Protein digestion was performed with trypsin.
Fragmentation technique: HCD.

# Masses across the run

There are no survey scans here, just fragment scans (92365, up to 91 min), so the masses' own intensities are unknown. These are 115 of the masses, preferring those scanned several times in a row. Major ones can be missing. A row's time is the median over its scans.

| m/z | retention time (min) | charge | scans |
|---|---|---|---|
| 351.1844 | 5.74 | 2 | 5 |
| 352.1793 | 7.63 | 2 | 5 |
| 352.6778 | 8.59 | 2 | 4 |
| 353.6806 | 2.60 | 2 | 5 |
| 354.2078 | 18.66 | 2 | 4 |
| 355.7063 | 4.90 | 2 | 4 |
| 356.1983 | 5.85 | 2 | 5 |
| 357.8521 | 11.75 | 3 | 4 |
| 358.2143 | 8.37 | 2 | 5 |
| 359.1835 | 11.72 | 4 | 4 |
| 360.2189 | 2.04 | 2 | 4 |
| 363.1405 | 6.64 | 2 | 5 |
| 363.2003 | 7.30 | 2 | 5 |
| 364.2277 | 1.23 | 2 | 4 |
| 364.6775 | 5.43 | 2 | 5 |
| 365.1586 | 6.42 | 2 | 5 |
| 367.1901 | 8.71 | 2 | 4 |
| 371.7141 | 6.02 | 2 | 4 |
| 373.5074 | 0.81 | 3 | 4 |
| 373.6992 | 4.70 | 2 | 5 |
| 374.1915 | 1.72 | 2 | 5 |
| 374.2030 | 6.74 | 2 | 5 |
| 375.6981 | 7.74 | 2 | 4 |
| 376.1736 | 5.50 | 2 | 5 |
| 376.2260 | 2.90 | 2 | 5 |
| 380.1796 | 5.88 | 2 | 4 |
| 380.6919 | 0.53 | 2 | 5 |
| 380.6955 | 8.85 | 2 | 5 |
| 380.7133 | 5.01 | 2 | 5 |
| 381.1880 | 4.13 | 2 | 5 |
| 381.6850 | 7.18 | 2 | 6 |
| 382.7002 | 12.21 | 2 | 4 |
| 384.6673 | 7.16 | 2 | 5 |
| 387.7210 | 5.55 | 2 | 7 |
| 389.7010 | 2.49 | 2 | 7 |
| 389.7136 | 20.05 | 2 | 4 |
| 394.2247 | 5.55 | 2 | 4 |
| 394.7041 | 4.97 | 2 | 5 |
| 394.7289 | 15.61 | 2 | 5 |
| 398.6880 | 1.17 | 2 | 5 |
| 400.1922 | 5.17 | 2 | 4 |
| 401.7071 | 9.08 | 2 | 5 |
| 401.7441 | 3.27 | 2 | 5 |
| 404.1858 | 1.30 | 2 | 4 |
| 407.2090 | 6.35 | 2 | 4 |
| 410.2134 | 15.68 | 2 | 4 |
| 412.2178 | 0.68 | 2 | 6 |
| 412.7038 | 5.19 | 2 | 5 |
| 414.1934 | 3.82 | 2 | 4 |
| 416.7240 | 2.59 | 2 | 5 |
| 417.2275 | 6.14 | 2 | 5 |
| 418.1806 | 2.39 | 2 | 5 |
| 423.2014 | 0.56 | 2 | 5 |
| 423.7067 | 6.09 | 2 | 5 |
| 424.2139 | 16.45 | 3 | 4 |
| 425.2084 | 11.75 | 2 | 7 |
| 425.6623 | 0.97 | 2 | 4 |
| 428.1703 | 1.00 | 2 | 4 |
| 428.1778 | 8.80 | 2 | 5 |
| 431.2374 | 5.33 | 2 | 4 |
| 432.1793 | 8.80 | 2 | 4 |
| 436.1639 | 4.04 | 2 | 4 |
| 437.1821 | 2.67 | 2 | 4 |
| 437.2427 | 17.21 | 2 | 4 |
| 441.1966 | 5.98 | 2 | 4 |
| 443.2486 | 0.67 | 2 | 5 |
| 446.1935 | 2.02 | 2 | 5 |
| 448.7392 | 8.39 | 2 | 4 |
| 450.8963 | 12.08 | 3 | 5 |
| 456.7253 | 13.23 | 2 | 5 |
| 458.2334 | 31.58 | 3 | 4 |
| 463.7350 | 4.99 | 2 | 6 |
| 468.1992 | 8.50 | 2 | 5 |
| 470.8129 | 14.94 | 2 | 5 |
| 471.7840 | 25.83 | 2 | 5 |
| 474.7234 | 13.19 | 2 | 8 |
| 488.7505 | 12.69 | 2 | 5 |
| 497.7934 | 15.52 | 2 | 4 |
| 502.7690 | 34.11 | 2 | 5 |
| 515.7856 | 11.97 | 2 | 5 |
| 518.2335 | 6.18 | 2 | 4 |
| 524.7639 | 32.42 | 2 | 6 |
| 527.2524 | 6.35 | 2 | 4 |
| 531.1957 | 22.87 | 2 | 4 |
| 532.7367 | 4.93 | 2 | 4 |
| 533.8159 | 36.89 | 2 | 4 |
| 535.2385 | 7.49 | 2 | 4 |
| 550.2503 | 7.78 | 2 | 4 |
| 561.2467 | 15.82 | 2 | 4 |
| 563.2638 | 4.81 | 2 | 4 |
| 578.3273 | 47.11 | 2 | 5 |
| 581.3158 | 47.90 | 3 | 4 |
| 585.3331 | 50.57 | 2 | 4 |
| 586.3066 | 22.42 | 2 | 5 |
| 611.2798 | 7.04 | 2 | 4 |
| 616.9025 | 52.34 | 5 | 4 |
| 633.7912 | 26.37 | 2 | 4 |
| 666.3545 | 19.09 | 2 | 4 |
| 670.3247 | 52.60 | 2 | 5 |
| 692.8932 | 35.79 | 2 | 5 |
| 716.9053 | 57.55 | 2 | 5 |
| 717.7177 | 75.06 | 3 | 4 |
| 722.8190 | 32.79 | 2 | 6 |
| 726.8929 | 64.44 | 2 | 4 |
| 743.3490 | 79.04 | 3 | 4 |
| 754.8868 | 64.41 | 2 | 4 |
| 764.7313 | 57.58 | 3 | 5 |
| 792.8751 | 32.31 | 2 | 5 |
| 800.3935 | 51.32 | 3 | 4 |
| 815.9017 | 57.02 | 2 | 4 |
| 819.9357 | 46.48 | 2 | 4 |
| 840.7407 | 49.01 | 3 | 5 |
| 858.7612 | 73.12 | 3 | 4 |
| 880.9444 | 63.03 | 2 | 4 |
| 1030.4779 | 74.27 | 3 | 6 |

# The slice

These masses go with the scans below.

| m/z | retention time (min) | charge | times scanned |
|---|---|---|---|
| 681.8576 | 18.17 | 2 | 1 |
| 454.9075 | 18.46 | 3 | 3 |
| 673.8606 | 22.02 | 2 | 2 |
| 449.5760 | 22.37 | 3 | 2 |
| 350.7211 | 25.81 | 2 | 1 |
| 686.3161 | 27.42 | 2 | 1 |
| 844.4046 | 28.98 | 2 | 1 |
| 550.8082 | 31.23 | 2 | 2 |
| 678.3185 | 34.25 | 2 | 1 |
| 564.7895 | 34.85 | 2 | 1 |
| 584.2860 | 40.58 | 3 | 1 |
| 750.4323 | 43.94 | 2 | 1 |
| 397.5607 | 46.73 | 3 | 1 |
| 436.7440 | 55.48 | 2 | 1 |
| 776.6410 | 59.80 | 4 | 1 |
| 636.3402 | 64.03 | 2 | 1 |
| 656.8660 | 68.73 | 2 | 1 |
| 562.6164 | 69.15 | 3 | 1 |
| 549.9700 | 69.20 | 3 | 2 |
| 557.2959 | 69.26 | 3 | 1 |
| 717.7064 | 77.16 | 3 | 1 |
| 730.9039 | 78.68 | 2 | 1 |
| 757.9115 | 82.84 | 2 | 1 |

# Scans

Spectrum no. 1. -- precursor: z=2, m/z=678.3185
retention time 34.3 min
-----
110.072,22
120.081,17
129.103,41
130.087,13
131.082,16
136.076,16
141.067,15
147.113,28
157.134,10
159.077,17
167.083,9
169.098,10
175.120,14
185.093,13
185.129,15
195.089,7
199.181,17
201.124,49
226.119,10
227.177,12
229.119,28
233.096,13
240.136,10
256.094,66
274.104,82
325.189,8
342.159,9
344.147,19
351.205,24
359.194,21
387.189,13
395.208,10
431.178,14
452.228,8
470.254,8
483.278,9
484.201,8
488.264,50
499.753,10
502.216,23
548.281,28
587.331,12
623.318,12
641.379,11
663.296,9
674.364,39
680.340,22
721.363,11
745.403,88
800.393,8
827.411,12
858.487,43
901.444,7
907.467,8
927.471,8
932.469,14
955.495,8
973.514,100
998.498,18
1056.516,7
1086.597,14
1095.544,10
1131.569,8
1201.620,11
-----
Sequence: EMPPTYFQTNK
Match probability: 0.90
Interpreted peaks: 129.103 (y_1-H2O), 548.281 (y_9(2+)), 147.113 (y_1), 998.498 (y_8), 120.081 (F immonium), 136.076 (Y immonium), 130.087 (y_1-NH3), 233.096 (a_2), 1095.544 (y_9), 499.753 (y_8(2+)), 800.393 (y_6), 901.444 (y_7)

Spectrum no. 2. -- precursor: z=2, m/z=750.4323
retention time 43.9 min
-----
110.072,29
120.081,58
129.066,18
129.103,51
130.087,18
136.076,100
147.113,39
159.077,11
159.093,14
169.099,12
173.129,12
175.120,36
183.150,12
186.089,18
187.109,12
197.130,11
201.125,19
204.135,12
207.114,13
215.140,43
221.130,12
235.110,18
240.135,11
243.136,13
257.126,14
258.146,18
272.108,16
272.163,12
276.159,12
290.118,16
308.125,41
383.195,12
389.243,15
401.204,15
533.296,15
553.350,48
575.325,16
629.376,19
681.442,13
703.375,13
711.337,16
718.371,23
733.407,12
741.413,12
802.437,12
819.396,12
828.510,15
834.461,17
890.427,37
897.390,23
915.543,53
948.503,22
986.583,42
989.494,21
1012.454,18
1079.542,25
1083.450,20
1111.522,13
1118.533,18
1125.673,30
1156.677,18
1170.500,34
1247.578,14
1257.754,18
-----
Sequence: EITGLASFKPAPLR
Match probability: 0.99
Interpreted peaks: 120.081 (F immonium), 915.543 (y_8), 553.350 (y_5), 215.140 (a_2), 986.583 (y_9), 175.120 (y_1), 629.376 (y_12(2+)), 1257.754 (y_12), 1156.677 (y_11), 828.510 (y_7), 401.204 (b_4), 243.136 (b_2), 681.442 (y_6), 272.163 (int ITG), 383.195 (b_4-H2O)
Probably co-isolated: SGYIMNTSISGLEK, charge 2, m/z 750.37; its peaks: 147.113 (y_1), 276.159 (y_2), 308.125 (b_3), 389.243 (y_3), 533.296 (y_5), 834.461 (y_8), 948.503 (y_9), 1079.542 (y_10), 1111.522 (b_11)

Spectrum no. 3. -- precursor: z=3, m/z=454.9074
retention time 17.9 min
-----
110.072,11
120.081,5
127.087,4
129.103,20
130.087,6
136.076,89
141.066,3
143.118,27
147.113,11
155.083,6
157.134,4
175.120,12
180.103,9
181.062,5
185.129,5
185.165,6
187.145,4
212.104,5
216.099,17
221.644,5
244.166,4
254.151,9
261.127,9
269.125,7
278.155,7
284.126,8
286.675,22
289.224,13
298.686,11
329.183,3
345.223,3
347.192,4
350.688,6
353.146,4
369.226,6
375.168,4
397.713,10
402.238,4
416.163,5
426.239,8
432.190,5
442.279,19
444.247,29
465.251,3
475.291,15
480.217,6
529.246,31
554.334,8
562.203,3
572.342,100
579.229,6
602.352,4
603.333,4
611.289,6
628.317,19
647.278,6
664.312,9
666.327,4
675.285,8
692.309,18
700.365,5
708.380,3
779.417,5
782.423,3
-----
Sequence: IM(+15.99)GPNYVPGEK(+14.02)K
Match probability: 0.85
Competing matches: none of these - 0.15
Interpreted peaks: 572.342 (y_5), 136.076 (Y immonium), 529.246 (b_5), 286.675 (y_5(2+)), 129.103 (y_1-H2O), 692.309 (b_6), 475.291 (y_4), 289.224 (y_2), 147.113 (y_1), 664.312 (a_6), 254.151 (b_3-CH4SO), 261.127 (b_2), 554.334 (y_5-H2O), 284.126 (int PGE), 675.285 (b_6-NH3), 426.239 (int PGEK(+14.02)), 269.125 (int GPN), 130.087 (y_1-NH3), 155.083 (int GP), 432.190 (int GPNY), 416.163 (int M(+15.99)GPN), 212.104 (int PN), 375.168 (int PNY), 127.087 (int GP-CO), 329.183 (int GEK(+14.02))

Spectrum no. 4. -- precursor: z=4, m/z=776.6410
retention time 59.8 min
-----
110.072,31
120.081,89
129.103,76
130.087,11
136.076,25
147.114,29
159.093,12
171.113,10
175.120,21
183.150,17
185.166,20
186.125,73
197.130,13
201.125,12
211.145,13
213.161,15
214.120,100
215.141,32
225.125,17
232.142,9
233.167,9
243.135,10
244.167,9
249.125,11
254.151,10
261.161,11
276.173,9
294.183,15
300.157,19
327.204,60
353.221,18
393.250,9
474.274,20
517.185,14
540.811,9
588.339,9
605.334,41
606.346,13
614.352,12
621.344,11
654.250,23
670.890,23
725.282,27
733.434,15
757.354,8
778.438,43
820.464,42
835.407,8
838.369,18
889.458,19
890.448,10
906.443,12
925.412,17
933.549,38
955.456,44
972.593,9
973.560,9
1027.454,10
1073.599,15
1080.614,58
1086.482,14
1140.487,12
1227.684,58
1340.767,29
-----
Sequence: QQHEVNVAISNSFGFGGHNSVVVFSAFKP
Match probability: 0.60
Competing matches: none of these - 0.40
Interpreted peaks: 120.081 (F immonium), 1080.614 (y_10), 955.456 (b_18(2+)), 110.072 (H immonium), 906.443 (b_8), 890.448 (y_17-NH3(2+)), 244.167 (y_2), 540.811 (y_10(2+)), 835.407 (b_7)

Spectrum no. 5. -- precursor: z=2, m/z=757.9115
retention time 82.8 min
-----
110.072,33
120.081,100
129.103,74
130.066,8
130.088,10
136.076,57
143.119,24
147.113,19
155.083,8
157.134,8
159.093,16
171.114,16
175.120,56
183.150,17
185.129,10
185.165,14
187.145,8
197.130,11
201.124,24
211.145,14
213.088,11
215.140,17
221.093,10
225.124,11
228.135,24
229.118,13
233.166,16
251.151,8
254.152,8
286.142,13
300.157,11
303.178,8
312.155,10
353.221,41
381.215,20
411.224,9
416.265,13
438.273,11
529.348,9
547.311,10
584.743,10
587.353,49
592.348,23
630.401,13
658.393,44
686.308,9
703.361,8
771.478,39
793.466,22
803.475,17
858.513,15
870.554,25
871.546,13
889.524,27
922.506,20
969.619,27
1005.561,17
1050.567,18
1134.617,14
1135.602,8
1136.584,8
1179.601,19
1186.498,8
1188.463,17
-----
Sequence: (-17.03)-QLGVEFTPLAESIK
Match probability: 0.50
Competing matches: none of these - 0.50
Interpreted peaks: 120.081 (F immonium), 129.103 (y_1-H2O), 353.221 (a_4), 381.215 (b_4), 147.113 (y_1), 1005.561 (y_9), 1134.617 (y_10), 197.130 (a_2), 225.124 (b_2), 547.311 (y_5), 130.088 (y_1-NH3), 254.152 (a_3)
Probably co-isolated: VQDDEVGDGTTSVVVLAGELLR, charge 3, m/z 758.06; its peaks: 175.120 (y_1), 228.135 (b_2), 587.353 (y_5), 658.393 (y_6), 771.478 (y_7), 969.619 (y_9)

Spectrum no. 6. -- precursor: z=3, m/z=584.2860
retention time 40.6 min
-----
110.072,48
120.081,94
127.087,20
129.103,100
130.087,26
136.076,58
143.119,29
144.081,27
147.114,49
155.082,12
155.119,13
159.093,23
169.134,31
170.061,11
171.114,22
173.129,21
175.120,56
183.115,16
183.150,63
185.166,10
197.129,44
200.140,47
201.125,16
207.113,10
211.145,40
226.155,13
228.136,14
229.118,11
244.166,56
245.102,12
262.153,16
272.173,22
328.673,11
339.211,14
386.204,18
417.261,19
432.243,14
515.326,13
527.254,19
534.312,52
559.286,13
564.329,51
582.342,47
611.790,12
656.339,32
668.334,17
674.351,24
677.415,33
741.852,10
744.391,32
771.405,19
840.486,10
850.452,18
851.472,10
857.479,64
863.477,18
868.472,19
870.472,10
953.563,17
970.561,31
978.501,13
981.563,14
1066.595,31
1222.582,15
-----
Sequence: IGPM(+15.99)LDEDGELFNKR with an M+1 precursor
Match probability: 0.98
Interpreted peaks: 120.081 (F immonium), 175.120 (y_1), 564.329 (y_4), 677.415 (y_5), 143.119 (a_2), 171.114 (b_2), 417.261 (y_3), 527.254 (y_13(3+)), 863.477 (y_7), 668.334 (y_11(2+)), 1222.582 (y_10), 432.243 (y_7(2+)), 339.211 (y_5(2+)), 978.501 (y_8), 611.790 (y_10(2+)), 741.852 (y_12(2+))

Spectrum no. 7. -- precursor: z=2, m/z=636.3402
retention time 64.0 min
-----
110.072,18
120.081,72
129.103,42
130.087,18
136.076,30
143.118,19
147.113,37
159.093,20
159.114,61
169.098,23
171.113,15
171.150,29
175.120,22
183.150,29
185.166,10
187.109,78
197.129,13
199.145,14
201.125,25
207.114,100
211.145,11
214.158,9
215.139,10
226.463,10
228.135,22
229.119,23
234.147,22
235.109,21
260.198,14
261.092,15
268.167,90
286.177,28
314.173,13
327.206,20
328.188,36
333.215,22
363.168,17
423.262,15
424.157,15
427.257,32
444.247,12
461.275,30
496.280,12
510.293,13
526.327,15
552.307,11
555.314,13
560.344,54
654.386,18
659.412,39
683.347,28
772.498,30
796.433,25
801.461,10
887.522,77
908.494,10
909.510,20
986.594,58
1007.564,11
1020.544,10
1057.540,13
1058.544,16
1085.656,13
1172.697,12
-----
Sequence: SFQLIMEYIK
Match probability: 0.99
Interpreted peaks: 207.114 (a_2), 120.081 (F immonium), 129.103 (y_1-H2O), 147.113 (y_1), 136.076 (Y immonium), 683.347 (y_5), 796.433 (y_6), 235.109 (b_2), 909.510 (y_7), 130.087 (y_1-NH3), 363.168 (b_3), 423.262 (y_3), 424.157 (int MEY), 260.198 (y_2), 552.307 (y_4), 1020.544 (y_8-NH3)

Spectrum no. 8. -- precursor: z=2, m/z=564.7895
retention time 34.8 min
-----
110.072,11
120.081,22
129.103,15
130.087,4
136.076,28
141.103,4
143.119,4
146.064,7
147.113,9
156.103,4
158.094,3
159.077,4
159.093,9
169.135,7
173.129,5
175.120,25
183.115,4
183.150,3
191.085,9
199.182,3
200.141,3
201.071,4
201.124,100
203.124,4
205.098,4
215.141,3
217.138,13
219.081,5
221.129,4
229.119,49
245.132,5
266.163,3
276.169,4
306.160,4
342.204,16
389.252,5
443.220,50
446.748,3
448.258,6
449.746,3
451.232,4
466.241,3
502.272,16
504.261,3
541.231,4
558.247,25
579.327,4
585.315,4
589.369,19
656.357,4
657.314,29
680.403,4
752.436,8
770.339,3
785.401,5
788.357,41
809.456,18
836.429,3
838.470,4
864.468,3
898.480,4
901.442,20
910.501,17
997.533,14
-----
Sequence: MSTGYSILTR
Match probability: 0.99
Interpreted peaks: 136.076 (Y immonium), 175.120 (y_1), 589.369 (y_5), 809.456 (y_7), 910.501 (y_8), 997.533 (y_9), 191.085 (a_2), 752.436 (y_6), 389.252 (y_3), 219.081 (b_2), 201.071 (b_2-H2O), 276.169 (y_2), 446.748 (y_8-H2O(2+)), 158.094 (y_1-NH3)
Probably co-isolated: DIIMVDHMR, charge 2, m/z 565.28; its peaks: 229.119 (b_2), 306.160 (y_2), 342.204 (b_3), 443.220 (y_3), 558.247 (y_4), 657.314 (y_5), 788.357 (y_6), 901.442 (y_7)

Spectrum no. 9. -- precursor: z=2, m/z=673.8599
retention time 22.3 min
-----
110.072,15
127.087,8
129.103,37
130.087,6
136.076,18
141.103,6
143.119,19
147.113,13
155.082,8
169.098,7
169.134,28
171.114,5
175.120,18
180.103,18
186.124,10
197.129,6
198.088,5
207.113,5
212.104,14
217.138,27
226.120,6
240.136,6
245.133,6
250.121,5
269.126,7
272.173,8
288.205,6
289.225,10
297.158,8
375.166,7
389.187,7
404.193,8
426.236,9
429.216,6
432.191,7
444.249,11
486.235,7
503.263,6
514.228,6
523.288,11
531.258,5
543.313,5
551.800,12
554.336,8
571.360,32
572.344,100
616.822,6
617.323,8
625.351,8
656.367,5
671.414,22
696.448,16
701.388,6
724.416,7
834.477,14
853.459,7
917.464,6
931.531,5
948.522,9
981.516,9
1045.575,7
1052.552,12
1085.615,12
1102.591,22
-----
Against scan 3, this peptide measures about 16.00 Da lighter. Recurring here: that scan's y_1, y_2 and y_5. Shifted by that mass: that scan's b_2 to 245.133.
Sequence: IMGPNYVPGEK(+14.02)K
Match probability: 0.85
Competing matches: IMGPNYVPGE(+14.02)KK - 0.05
Interpreted peaks (top candidate): 572.344 (y_5), 129.103 (y_1-H2O), 217.138 (a_2), 671.414 (y_6), 1102.591 (y_10), 136.076 (Y immonium), 834.477 (y_7), 147.113 (y_1), 551.800 (y_10(2+)), 523.288 (y_9(2+)), 289.225 (y_2), 948.522 (y_8), 426.236 (int PGEK(+14.02)), 554.336 (y_5-H2O), 617.323 (y_11(2+)), 269.126 (int GPN), 432.191 (int GPNY), 1045.575 (y_9), 375.166 (int PNY), 245.133 (b_2), 130.087 (y_1-NH3)

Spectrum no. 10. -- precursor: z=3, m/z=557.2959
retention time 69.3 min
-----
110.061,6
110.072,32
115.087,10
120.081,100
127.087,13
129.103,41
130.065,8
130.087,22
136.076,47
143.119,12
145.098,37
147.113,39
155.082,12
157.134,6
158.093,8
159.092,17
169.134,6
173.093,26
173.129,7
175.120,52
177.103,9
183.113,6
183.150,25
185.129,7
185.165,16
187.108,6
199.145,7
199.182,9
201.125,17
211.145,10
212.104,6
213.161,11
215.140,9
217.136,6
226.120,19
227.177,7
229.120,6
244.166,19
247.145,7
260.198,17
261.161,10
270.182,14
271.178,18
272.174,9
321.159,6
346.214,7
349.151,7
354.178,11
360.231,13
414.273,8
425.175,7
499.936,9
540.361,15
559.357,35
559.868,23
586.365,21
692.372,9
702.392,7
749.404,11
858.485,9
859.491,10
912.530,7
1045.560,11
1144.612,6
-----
Sequence: ATPQQVADYTLSLLK plus a sodium ion in place of a proton (+21.982 Da), site not determined
Match probability: 0.40
Competing matches: none of these - 0.60
Interpreted peaks: 136.076 (Y immonium), 129.103 (y_1-H2O), 147.113 (y_1), 145.098 (a_2), 173.093 (b_2), 130.087 (y_1-NH3), 260.198 (y_2), 155.082 (b_2-H2O), 749.404 (y_13(2+)), 1045.560 (y_9), 354.178 (int PQQ), 499.936 (y_13(3+))

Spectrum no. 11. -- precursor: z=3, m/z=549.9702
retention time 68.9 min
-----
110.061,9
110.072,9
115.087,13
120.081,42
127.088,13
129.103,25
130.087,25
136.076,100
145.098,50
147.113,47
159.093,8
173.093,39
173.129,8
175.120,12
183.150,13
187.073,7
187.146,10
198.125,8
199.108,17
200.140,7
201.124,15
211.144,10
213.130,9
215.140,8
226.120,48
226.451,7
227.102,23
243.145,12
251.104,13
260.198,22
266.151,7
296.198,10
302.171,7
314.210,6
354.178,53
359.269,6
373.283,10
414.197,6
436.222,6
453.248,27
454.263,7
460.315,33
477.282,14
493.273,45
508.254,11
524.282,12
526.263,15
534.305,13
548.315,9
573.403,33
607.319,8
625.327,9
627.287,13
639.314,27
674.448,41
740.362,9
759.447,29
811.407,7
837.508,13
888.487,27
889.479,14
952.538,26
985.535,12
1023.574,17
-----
Sequence: ATPQQVADYTLSLLK
Match probability: 0.99
Interpreted peaks: 136.076 (Y immonium), 354.178 (int PQQ), 145.098 (a_2), 226.120 (int PQ), 147.113 (y_1), 674.448 (y_6), 173.093 (b_2), 460.315 (y_4), 573.403 (y_5), 639.314 (int PQQVAD), 453.248 (int PQQV), 952.538 (y_8), 129.103 (y_1-H2O), 130.087 (y_1-NH3), 260.198 (y_2), 199.108 (int TP), 1023.574 (y_9), 201.124 (int LS), 526.263 (b_5), 837.508 (y_7), 524.282 (int PQQVA), 508.254 (b_5-H2O), 296.198 (int LSL-H2O), 187.146 (y_3(2+)), 373.283 (y_3), 625.327 (b_6), 607.319 (b_6-H2O), 173.129 (int LS-CO), 198.125 (int PQ-CO), 215.140 (int TL), 302.171 (int TLS), 187.073 (int AD), 811.407 (b_8), 414.197 (int QVAD), 314.210 (int LSL)

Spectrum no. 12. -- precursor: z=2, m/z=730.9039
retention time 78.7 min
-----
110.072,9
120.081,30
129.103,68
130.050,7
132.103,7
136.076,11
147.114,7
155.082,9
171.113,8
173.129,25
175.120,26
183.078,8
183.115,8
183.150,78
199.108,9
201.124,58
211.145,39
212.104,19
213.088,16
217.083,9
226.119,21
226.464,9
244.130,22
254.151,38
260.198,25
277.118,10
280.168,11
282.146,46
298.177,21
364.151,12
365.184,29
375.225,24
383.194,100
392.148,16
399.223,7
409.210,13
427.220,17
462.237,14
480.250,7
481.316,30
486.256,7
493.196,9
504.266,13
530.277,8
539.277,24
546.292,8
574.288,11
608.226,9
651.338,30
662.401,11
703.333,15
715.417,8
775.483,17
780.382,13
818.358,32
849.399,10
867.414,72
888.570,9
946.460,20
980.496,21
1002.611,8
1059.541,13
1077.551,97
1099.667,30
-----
Sequence: ETMPNILQIFVR
Match probability: 0.90
Interpreted peaks: 1099.667 (y_9), 120.081 (F immonium), 175.120 (y_1), 775.483 (y_6), 213.088 (b_2-H2O), 662.401 (y_5), 888.570 (y_7), 1002.611 (y_8)

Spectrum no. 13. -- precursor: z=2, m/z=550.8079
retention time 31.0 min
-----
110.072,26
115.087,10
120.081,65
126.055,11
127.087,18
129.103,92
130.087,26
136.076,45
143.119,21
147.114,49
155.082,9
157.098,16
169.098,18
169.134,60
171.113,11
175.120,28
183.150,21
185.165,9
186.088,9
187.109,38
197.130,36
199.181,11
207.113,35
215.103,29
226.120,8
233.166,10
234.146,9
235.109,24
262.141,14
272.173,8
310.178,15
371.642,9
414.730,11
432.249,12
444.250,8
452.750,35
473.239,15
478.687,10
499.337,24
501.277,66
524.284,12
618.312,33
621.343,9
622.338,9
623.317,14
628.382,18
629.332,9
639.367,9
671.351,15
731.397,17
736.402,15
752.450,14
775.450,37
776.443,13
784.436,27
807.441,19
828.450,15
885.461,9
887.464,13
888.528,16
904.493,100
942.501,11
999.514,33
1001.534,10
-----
Sequence: VPPALNQFSK
Match probability: 0.99
Interpreted peaks: 904.493 (y_8), 129.103 (y_1-H2O), 501.277 (y_9(2+)), 120.081 (F immonium), 169.134 (a_2), 147.114 (y_1), 197.130 (b_2), 452.750 (y_8(2+)), 130.087 (y_1-NH3), 807.441 (y_7), 736.402 (y_6), 671.351 (int PALNQF), 623.317 (y_5), 887.464 (y_8-NH3), 524.284 (int PALNQ), 234.146 (y_2), 621.343 (int PPALNQ)

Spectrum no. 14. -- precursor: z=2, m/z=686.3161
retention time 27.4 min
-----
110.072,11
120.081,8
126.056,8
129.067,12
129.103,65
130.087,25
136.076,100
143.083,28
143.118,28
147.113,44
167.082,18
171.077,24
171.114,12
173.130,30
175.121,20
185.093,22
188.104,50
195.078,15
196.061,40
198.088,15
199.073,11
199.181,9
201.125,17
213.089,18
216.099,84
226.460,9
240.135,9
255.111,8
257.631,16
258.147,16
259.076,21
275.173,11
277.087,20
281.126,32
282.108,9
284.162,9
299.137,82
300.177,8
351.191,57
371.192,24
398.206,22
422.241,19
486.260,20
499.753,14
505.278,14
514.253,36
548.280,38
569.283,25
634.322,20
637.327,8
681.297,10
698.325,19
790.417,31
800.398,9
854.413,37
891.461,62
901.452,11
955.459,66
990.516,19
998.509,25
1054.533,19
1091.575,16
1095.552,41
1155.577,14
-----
Against scan 1, the neutral mass is about 16.00 Da heavier. Recurring here: that scan's y_1, y_6, y_7, y_8, y_8(2+), y_9 and y_9(2+).
Sequence: EM(+15.99)PPTYFQTNK
Match probability: 0.99
Interpreted peaks: 136.076 (Y immonium), 129.103 (y_1-H2O), 147.113 (y_1), 1095.552 (y_9), 548.280 (y_9(2+)), 998.509 (y_8), 130.087 (y_1-NH3), 259.076 (b_2-H2O), 277.087 (b_2), 213.089 (b_2-CH4SO), 499.753 (y_8(2+)), 901.452 (y_7), 800.398 (y_6), 120.081 (F immonium)
Probably co-isolated: NTTVTGVEM(+15.99)FQK, charge 2, m/z 685.84; its peaks: 216.099 (b_2), 275.173 (y_2), 422.241 (y_3), 698.325 (y_5), 854.413 (y_7), 955.459 (y_8), 1054.533 (y_9), 1155.577 (y_10)

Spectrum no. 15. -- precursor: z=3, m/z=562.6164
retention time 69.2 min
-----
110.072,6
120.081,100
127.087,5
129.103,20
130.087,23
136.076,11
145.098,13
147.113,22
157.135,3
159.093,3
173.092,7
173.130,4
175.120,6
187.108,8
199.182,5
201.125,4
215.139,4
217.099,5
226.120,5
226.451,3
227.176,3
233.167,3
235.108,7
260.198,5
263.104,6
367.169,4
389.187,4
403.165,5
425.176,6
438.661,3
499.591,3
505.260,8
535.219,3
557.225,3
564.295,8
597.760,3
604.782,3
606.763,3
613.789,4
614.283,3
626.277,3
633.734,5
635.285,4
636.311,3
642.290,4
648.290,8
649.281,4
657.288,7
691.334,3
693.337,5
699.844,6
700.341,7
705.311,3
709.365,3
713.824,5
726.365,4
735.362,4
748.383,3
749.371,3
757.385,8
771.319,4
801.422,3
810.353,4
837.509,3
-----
Sequence: ATPQQVADYTLSLLK + a calcium ion in place of two protons (+37.947 Da) (site open)
Match probability: 0.40
Competing matches: none of these - 0.60
Interpreted peaks: 130.087 (y_1-NH3), 147.113 (y_1), 129.103 (y_1-H2O), 145.098 (a_2), 136.076 (Y immonium), 505.260 (y_13(3+)), 757.385 (y_13(2+)), 700.341 (y_12-NH3(2+)), 173.092 (b_2), 260.198 (y_2), 636.311 (y_11-NH3(2+)), 748.383 (y_13-H2O(2+)), 837.509 (y_7)

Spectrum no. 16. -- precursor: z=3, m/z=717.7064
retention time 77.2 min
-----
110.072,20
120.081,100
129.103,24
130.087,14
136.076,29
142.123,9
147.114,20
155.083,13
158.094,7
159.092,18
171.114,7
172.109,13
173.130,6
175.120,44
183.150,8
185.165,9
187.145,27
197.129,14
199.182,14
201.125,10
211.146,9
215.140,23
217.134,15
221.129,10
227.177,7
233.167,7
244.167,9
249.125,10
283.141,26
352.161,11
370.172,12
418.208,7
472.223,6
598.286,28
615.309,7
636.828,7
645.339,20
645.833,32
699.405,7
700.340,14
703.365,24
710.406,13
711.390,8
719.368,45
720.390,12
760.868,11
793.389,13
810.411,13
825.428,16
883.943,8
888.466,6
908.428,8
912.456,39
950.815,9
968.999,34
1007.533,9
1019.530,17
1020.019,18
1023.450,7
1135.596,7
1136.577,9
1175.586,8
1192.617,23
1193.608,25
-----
Sequence: ITLGFVDLLRDDFVEQDR
Match probability: 0.99
Interpreted peaks: 120.081 (F immonium), 175.120 (y_1), 912.456 (y_15(2+)), 968.999 (y_16(2+)), 187.145 (a_2), 703.365 (y_11(2+)), 215.140 (b_2), 1019.530 (y_17(2+)), 197.129 (b_2-H2O), 793.389 (y_6), 810.411 (y_13(2+)), 760.868 (y_12(2+)), 908.428 (y_7), 883.943 (y_14(2+)), 418.208 (y_3), 1023.450 (y_8), 158.094 (y_1-NH3)

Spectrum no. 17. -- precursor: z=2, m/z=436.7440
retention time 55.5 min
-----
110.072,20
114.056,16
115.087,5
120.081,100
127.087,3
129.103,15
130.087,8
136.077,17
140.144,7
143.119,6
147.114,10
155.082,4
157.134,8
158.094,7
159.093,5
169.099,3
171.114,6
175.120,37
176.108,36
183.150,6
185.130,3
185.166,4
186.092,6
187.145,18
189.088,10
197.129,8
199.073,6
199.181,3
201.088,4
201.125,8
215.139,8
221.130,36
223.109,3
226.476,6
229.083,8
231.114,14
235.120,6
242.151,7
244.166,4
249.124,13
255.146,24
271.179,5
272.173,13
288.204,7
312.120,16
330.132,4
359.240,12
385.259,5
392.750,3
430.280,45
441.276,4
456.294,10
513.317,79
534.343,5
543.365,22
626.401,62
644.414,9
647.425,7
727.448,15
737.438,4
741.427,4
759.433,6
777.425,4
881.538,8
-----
Sequence: (+42.01)-ADTLAALR
Match probability: 0.99
Interpreted peaks: 626.401 (y_6-H2O), 430.280 (y_4), 175.120 (y_1), 543.365 (y_5), 114.056 (b_1), 312.120 (b_3-H2O), 359.240 (y_3), 644.414 (y_6), 229.083 (b_2), 158.094 (y_1-NH3), 288.204 (y_2), 759.433 (y_7), 271.179 (y_2-NH3), 741.427 (y_7-H2O), 201.088 (a_2), 330.132 (b_3)

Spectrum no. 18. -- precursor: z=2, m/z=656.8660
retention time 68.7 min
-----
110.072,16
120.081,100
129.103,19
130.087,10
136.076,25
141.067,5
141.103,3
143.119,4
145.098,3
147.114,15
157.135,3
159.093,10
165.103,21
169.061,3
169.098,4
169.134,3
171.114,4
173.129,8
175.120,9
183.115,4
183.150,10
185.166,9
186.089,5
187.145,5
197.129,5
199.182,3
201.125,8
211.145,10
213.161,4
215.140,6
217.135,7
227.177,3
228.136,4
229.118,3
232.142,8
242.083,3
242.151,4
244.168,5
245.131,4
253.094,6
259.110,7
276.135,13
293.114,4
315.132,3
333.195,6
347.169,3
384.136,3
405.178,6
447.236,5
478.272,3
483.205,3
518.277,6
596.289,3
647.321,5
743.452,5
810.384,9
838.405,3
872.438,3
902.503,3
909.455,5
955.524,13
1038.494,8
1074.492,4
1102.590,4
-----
Sequence: LPFPDGILIN(+0.98)GR
Match probability: 0.60
Competing matches: none of these - 0.40
Interpreted peaks: 120.081 (F immonium), 955.524 (y_9), 183.150 (a_2), 211.145 (b_2), 175.120 (y_1), 232.142 (y_2), 743.452 (y_7), 1102.590 (y_10), 347.169 (y_3), 478.272 (y_9(2+))

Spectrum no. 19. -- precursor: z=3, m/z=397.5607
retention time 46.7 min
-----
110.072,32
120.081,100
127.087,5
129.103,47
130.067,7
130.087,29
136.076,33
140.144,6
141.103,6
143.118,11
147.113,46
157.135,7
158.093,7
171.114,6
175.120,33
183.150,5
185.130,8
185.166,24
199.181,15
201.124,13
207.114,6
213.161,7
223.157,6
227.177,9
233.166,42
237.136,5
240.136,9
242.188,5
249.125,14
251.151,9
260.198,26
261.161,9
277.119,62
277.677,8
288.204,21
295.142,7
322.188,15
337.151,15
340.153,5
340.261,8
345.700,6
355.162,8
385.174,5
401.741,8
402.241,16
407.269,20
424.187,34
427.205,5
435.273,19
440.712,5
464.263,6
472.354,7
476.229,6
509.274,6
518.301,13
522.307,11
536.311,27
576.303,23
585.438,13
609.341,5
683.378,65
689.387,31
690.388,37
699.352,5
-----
Sequence: ALHLFSSFIR
Match probability: 0.90
Interpreted peaks: 120.081 (F immonium), 175.120 (y_1), 110.072 (H immonium), 288.204 (y_2), 435.273 (b_4), 322.188 (b_3), 522.307 (y_4), 185.130 (b_2), 158.093 (y_1-NH3), 157.135 (a_2), 609.341 (y_5)

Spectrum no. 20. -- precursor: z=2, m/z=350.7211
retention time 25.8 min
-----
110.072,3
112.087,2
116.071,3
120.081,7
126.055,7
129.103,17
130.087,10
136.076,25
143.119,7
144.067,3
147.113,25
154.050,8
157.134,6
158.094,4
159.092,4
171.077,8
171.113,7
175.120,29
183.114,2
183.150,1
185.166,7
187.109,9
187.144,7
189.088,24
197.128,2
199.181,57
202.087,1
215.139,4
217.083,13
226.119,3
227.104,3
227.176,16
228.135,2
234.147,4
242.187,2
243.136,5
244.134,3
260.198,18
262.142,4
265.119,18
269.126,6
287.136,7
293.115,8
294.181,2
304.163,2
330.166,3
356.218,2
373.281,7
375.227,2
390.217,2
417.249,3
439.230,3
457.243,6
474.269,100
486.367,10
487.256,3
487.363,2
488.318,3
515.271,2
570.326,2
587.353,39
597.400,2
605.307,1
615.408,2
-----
Sequence: no peptide assigned

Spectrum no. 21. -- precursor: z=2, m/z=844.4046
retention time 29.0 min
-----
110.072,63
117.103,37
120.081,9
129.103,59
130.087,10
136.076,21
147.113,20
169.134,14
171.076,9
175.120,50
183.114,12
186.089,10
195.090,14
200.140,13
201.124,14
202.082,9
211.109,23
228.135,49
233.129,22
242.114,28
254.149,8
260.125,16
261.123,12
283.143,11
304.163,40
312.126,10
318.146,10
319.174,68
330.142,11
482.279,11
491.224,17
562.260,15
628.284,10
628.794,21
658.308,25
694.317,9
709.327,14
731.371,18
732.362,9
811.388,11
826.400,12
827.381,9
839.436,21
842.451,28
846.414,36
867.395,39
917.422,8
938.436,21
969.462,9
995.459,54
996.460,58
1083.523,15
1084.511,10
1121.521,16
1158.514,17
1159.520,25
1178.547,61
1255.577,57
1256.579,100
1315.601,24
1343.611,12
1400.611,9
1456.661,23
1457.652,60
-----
Sequence: STALHGGFADAQLDER
Match probability: 0.99
Interpreted peaks: 110.072 (H immonium), 1178.547 (y_11), 175.120 (y_1), 304.163 (y_2), 242.114 (b_3-H2O), 658.308 (y_12(2+)), 1315.601 (y_12), 731.371 (y_6), 260.125 (b_3), 1121.521 (y_10), 171.076 (b_2-H2O), 120.081 (F immonium), 917.422 (y_8)

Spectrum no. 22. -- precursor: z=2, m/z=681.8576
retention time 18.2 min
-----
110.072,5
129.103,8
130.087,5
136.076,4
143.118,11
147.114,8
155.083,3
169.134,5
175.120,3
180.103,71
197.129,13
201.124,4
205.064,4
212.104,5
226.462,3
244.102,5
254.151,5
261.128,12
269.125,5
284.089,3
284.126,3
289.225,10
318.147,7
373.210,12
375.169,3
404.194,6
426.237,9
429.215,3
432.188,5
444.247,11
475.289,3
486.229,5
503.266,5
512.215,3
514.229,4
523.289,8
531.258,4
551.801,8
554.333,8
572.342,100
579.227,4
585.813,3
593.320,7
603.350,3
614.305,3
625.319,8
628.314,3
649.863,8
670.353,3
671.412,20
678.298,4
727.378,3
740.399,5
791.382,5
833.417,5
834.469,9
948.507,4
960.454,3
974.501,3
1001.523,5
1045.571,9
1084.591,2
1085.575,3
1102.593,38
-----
The same neutral mass as scan 3, at another charge and at about the same time. The peaks in common include that scan's b_2, y_1, y_2, y_4 and y_5.
Sequence: IM(+15.99)GPNYVPGEK(+14.02)K
Match probability: 0.85
Competing matches: none of these - 0.15
Interpreted peaks: 572.342 (y_5), 1102.593 (y_10), 671.412 (y_6), 197.129 (b_2-CH4SO), 261.128 (b_2), 289.225 (y_2), 1045.571 (y_9), 834.469 (y_7), 426.237 (int PGEK(+14.02)), 649.863 (parent-CH4SO(2+)), 129.103 (y_1-H2O), 554.333 (y_5-H2O), 523.289 (y_9(2+)), 551.801 (y_10(2+)), 147.114 (y_1), 625.319 (y_11(2+)), 318.147 (b_3), 593.320 (y_11-CH4SO(2+)), 212.104 (int PN), 432.188 (int GPNY), 791.382 (b_7), 130.087 (y_1-NH3), 254.151 (b_3-CH4SO), 269.125 (int GPN), 205.064 (int M(+15.99)G), 136.076 (Y immonium), 375.169 (int PNY), 1085.575 (y_10-NH3), 628.314 (b_6-CH4SO), 512.215 (b_5-NH3), 155.083 (int GP), 284.126 (int PGE), 727.378 (b_7-CH4SO), 475.289 (y_4), 1084.591 (y_10-H2O)

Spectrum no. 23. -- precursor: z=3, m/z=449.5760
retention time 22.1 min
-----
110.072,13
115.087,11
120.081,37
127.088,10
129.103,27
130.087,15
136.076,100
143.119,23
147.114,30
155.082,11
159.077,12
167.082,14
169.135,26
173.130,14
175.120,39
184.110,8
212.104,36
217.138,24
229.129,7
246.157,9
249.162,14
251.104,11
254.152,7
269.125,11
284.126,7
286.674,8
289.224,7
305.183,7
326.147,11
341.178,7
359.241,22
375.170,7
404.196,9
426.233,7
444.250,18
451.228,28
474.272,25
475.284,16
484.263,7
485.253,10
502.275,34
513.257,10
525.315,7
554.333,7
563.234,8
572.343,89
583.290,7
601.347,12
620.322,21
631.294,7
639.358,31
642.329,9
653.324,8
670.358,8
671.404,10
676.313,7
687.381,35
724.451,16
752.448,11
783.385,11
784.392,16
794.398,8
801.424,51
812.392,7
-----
Same neutral mass as scan 9, in a different charge state and at about the same time. The peaks in common include scan 9's y_1, y_2, y_5 and y_6.
Sequence: IMGPNYVPGEK(+14.02)K
Match probability: 0.80
Competing matches: IMGPNYVPGE(+14.02)KK - 0.10
Interpreted peaks (top candidate): 136.076 (Y immonium), 572.343 (y_5), 147.114 (y_1), 129.103 (y_1-H2O), 217.138 (a_2), 475.284 (y_4), 130.087 (y_1-NH3), 269.125 (int GPN), 513.257 (b_5), 485.253 (a_5), 671.404 (y_6), 286.674 (y_5(2+)), 676.313 (b_6), 289.224 (y_2), 375.170 (int PNY), 426.233 (int PGEK(+14.02)), 284.126 (int PGE), 554.333 (y_5-H2O), 254.152 (int VPG)

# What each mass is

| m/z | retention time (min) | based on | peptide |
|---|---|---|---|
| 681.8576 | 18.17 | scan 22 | IM(+15.99)GPNYVPGEK(+14.02)K |
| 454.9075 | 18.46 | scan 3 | IM(+15.99)GPNYVPGEK(+14.02)K |
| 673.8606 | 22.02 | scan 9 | IMGPNYVPGEK(+14.02)K (site uncertain) |
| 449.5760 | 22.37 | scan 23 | IMGPNYVPGEK(+14.02)K (site uncertain) |
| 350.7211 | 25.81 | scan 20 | unknown |
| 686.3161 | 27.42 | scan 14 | EM(+15.99)PPTYFQTNK |
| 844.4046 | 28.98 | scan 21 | STALHGGFADAQLDER |
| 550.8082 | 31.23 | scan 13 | VPPALNQFSK |
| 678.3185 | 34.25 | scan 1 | EMPPTYFQTNK |
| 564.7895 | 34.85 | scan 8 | MSTGYSILTR |
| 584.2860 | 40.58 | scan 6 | IGPM(+15.99)LDEDGELFNKR with an M+1 precursor |
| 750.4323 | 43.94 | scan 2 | EITGLASFKPAPLR |
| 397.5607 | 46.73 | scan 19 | ALHLFSSFIR |
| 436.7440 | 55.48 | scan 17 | (+42.01)-ADTLAALR |
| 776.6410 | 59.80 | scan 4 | QQHEVNVAISNSFGFGGHNSVVVFSAFKP (uncertain) |
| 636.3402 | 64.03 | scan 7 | SFQLIMEYIK |
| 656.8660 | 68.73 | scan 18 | LPFPDGILIN(+0.98)GR (uncertain) |
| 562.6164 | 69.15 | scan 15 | ATPQQVADYTLSLLK with a calcium ion in place of two protons (+37.947 Da) (unlocalised) (only a guess) |
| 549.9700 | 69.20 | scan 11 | ATPQQVADYTLSLLK |
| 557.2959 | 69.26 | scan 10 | ATPQQVADYTLSLLK plus a sodium ion in place of a proton (+21.982 Da), site not determined (only a guess) |
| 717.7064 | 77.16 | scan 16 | ITLGFVDLLRDDFVEQDR |
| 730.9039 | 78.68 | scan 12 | ETMPNILQIFVR |
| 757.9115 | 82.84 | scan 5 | (-17.03)-QLGVEFTPLAESIK (uncertain) |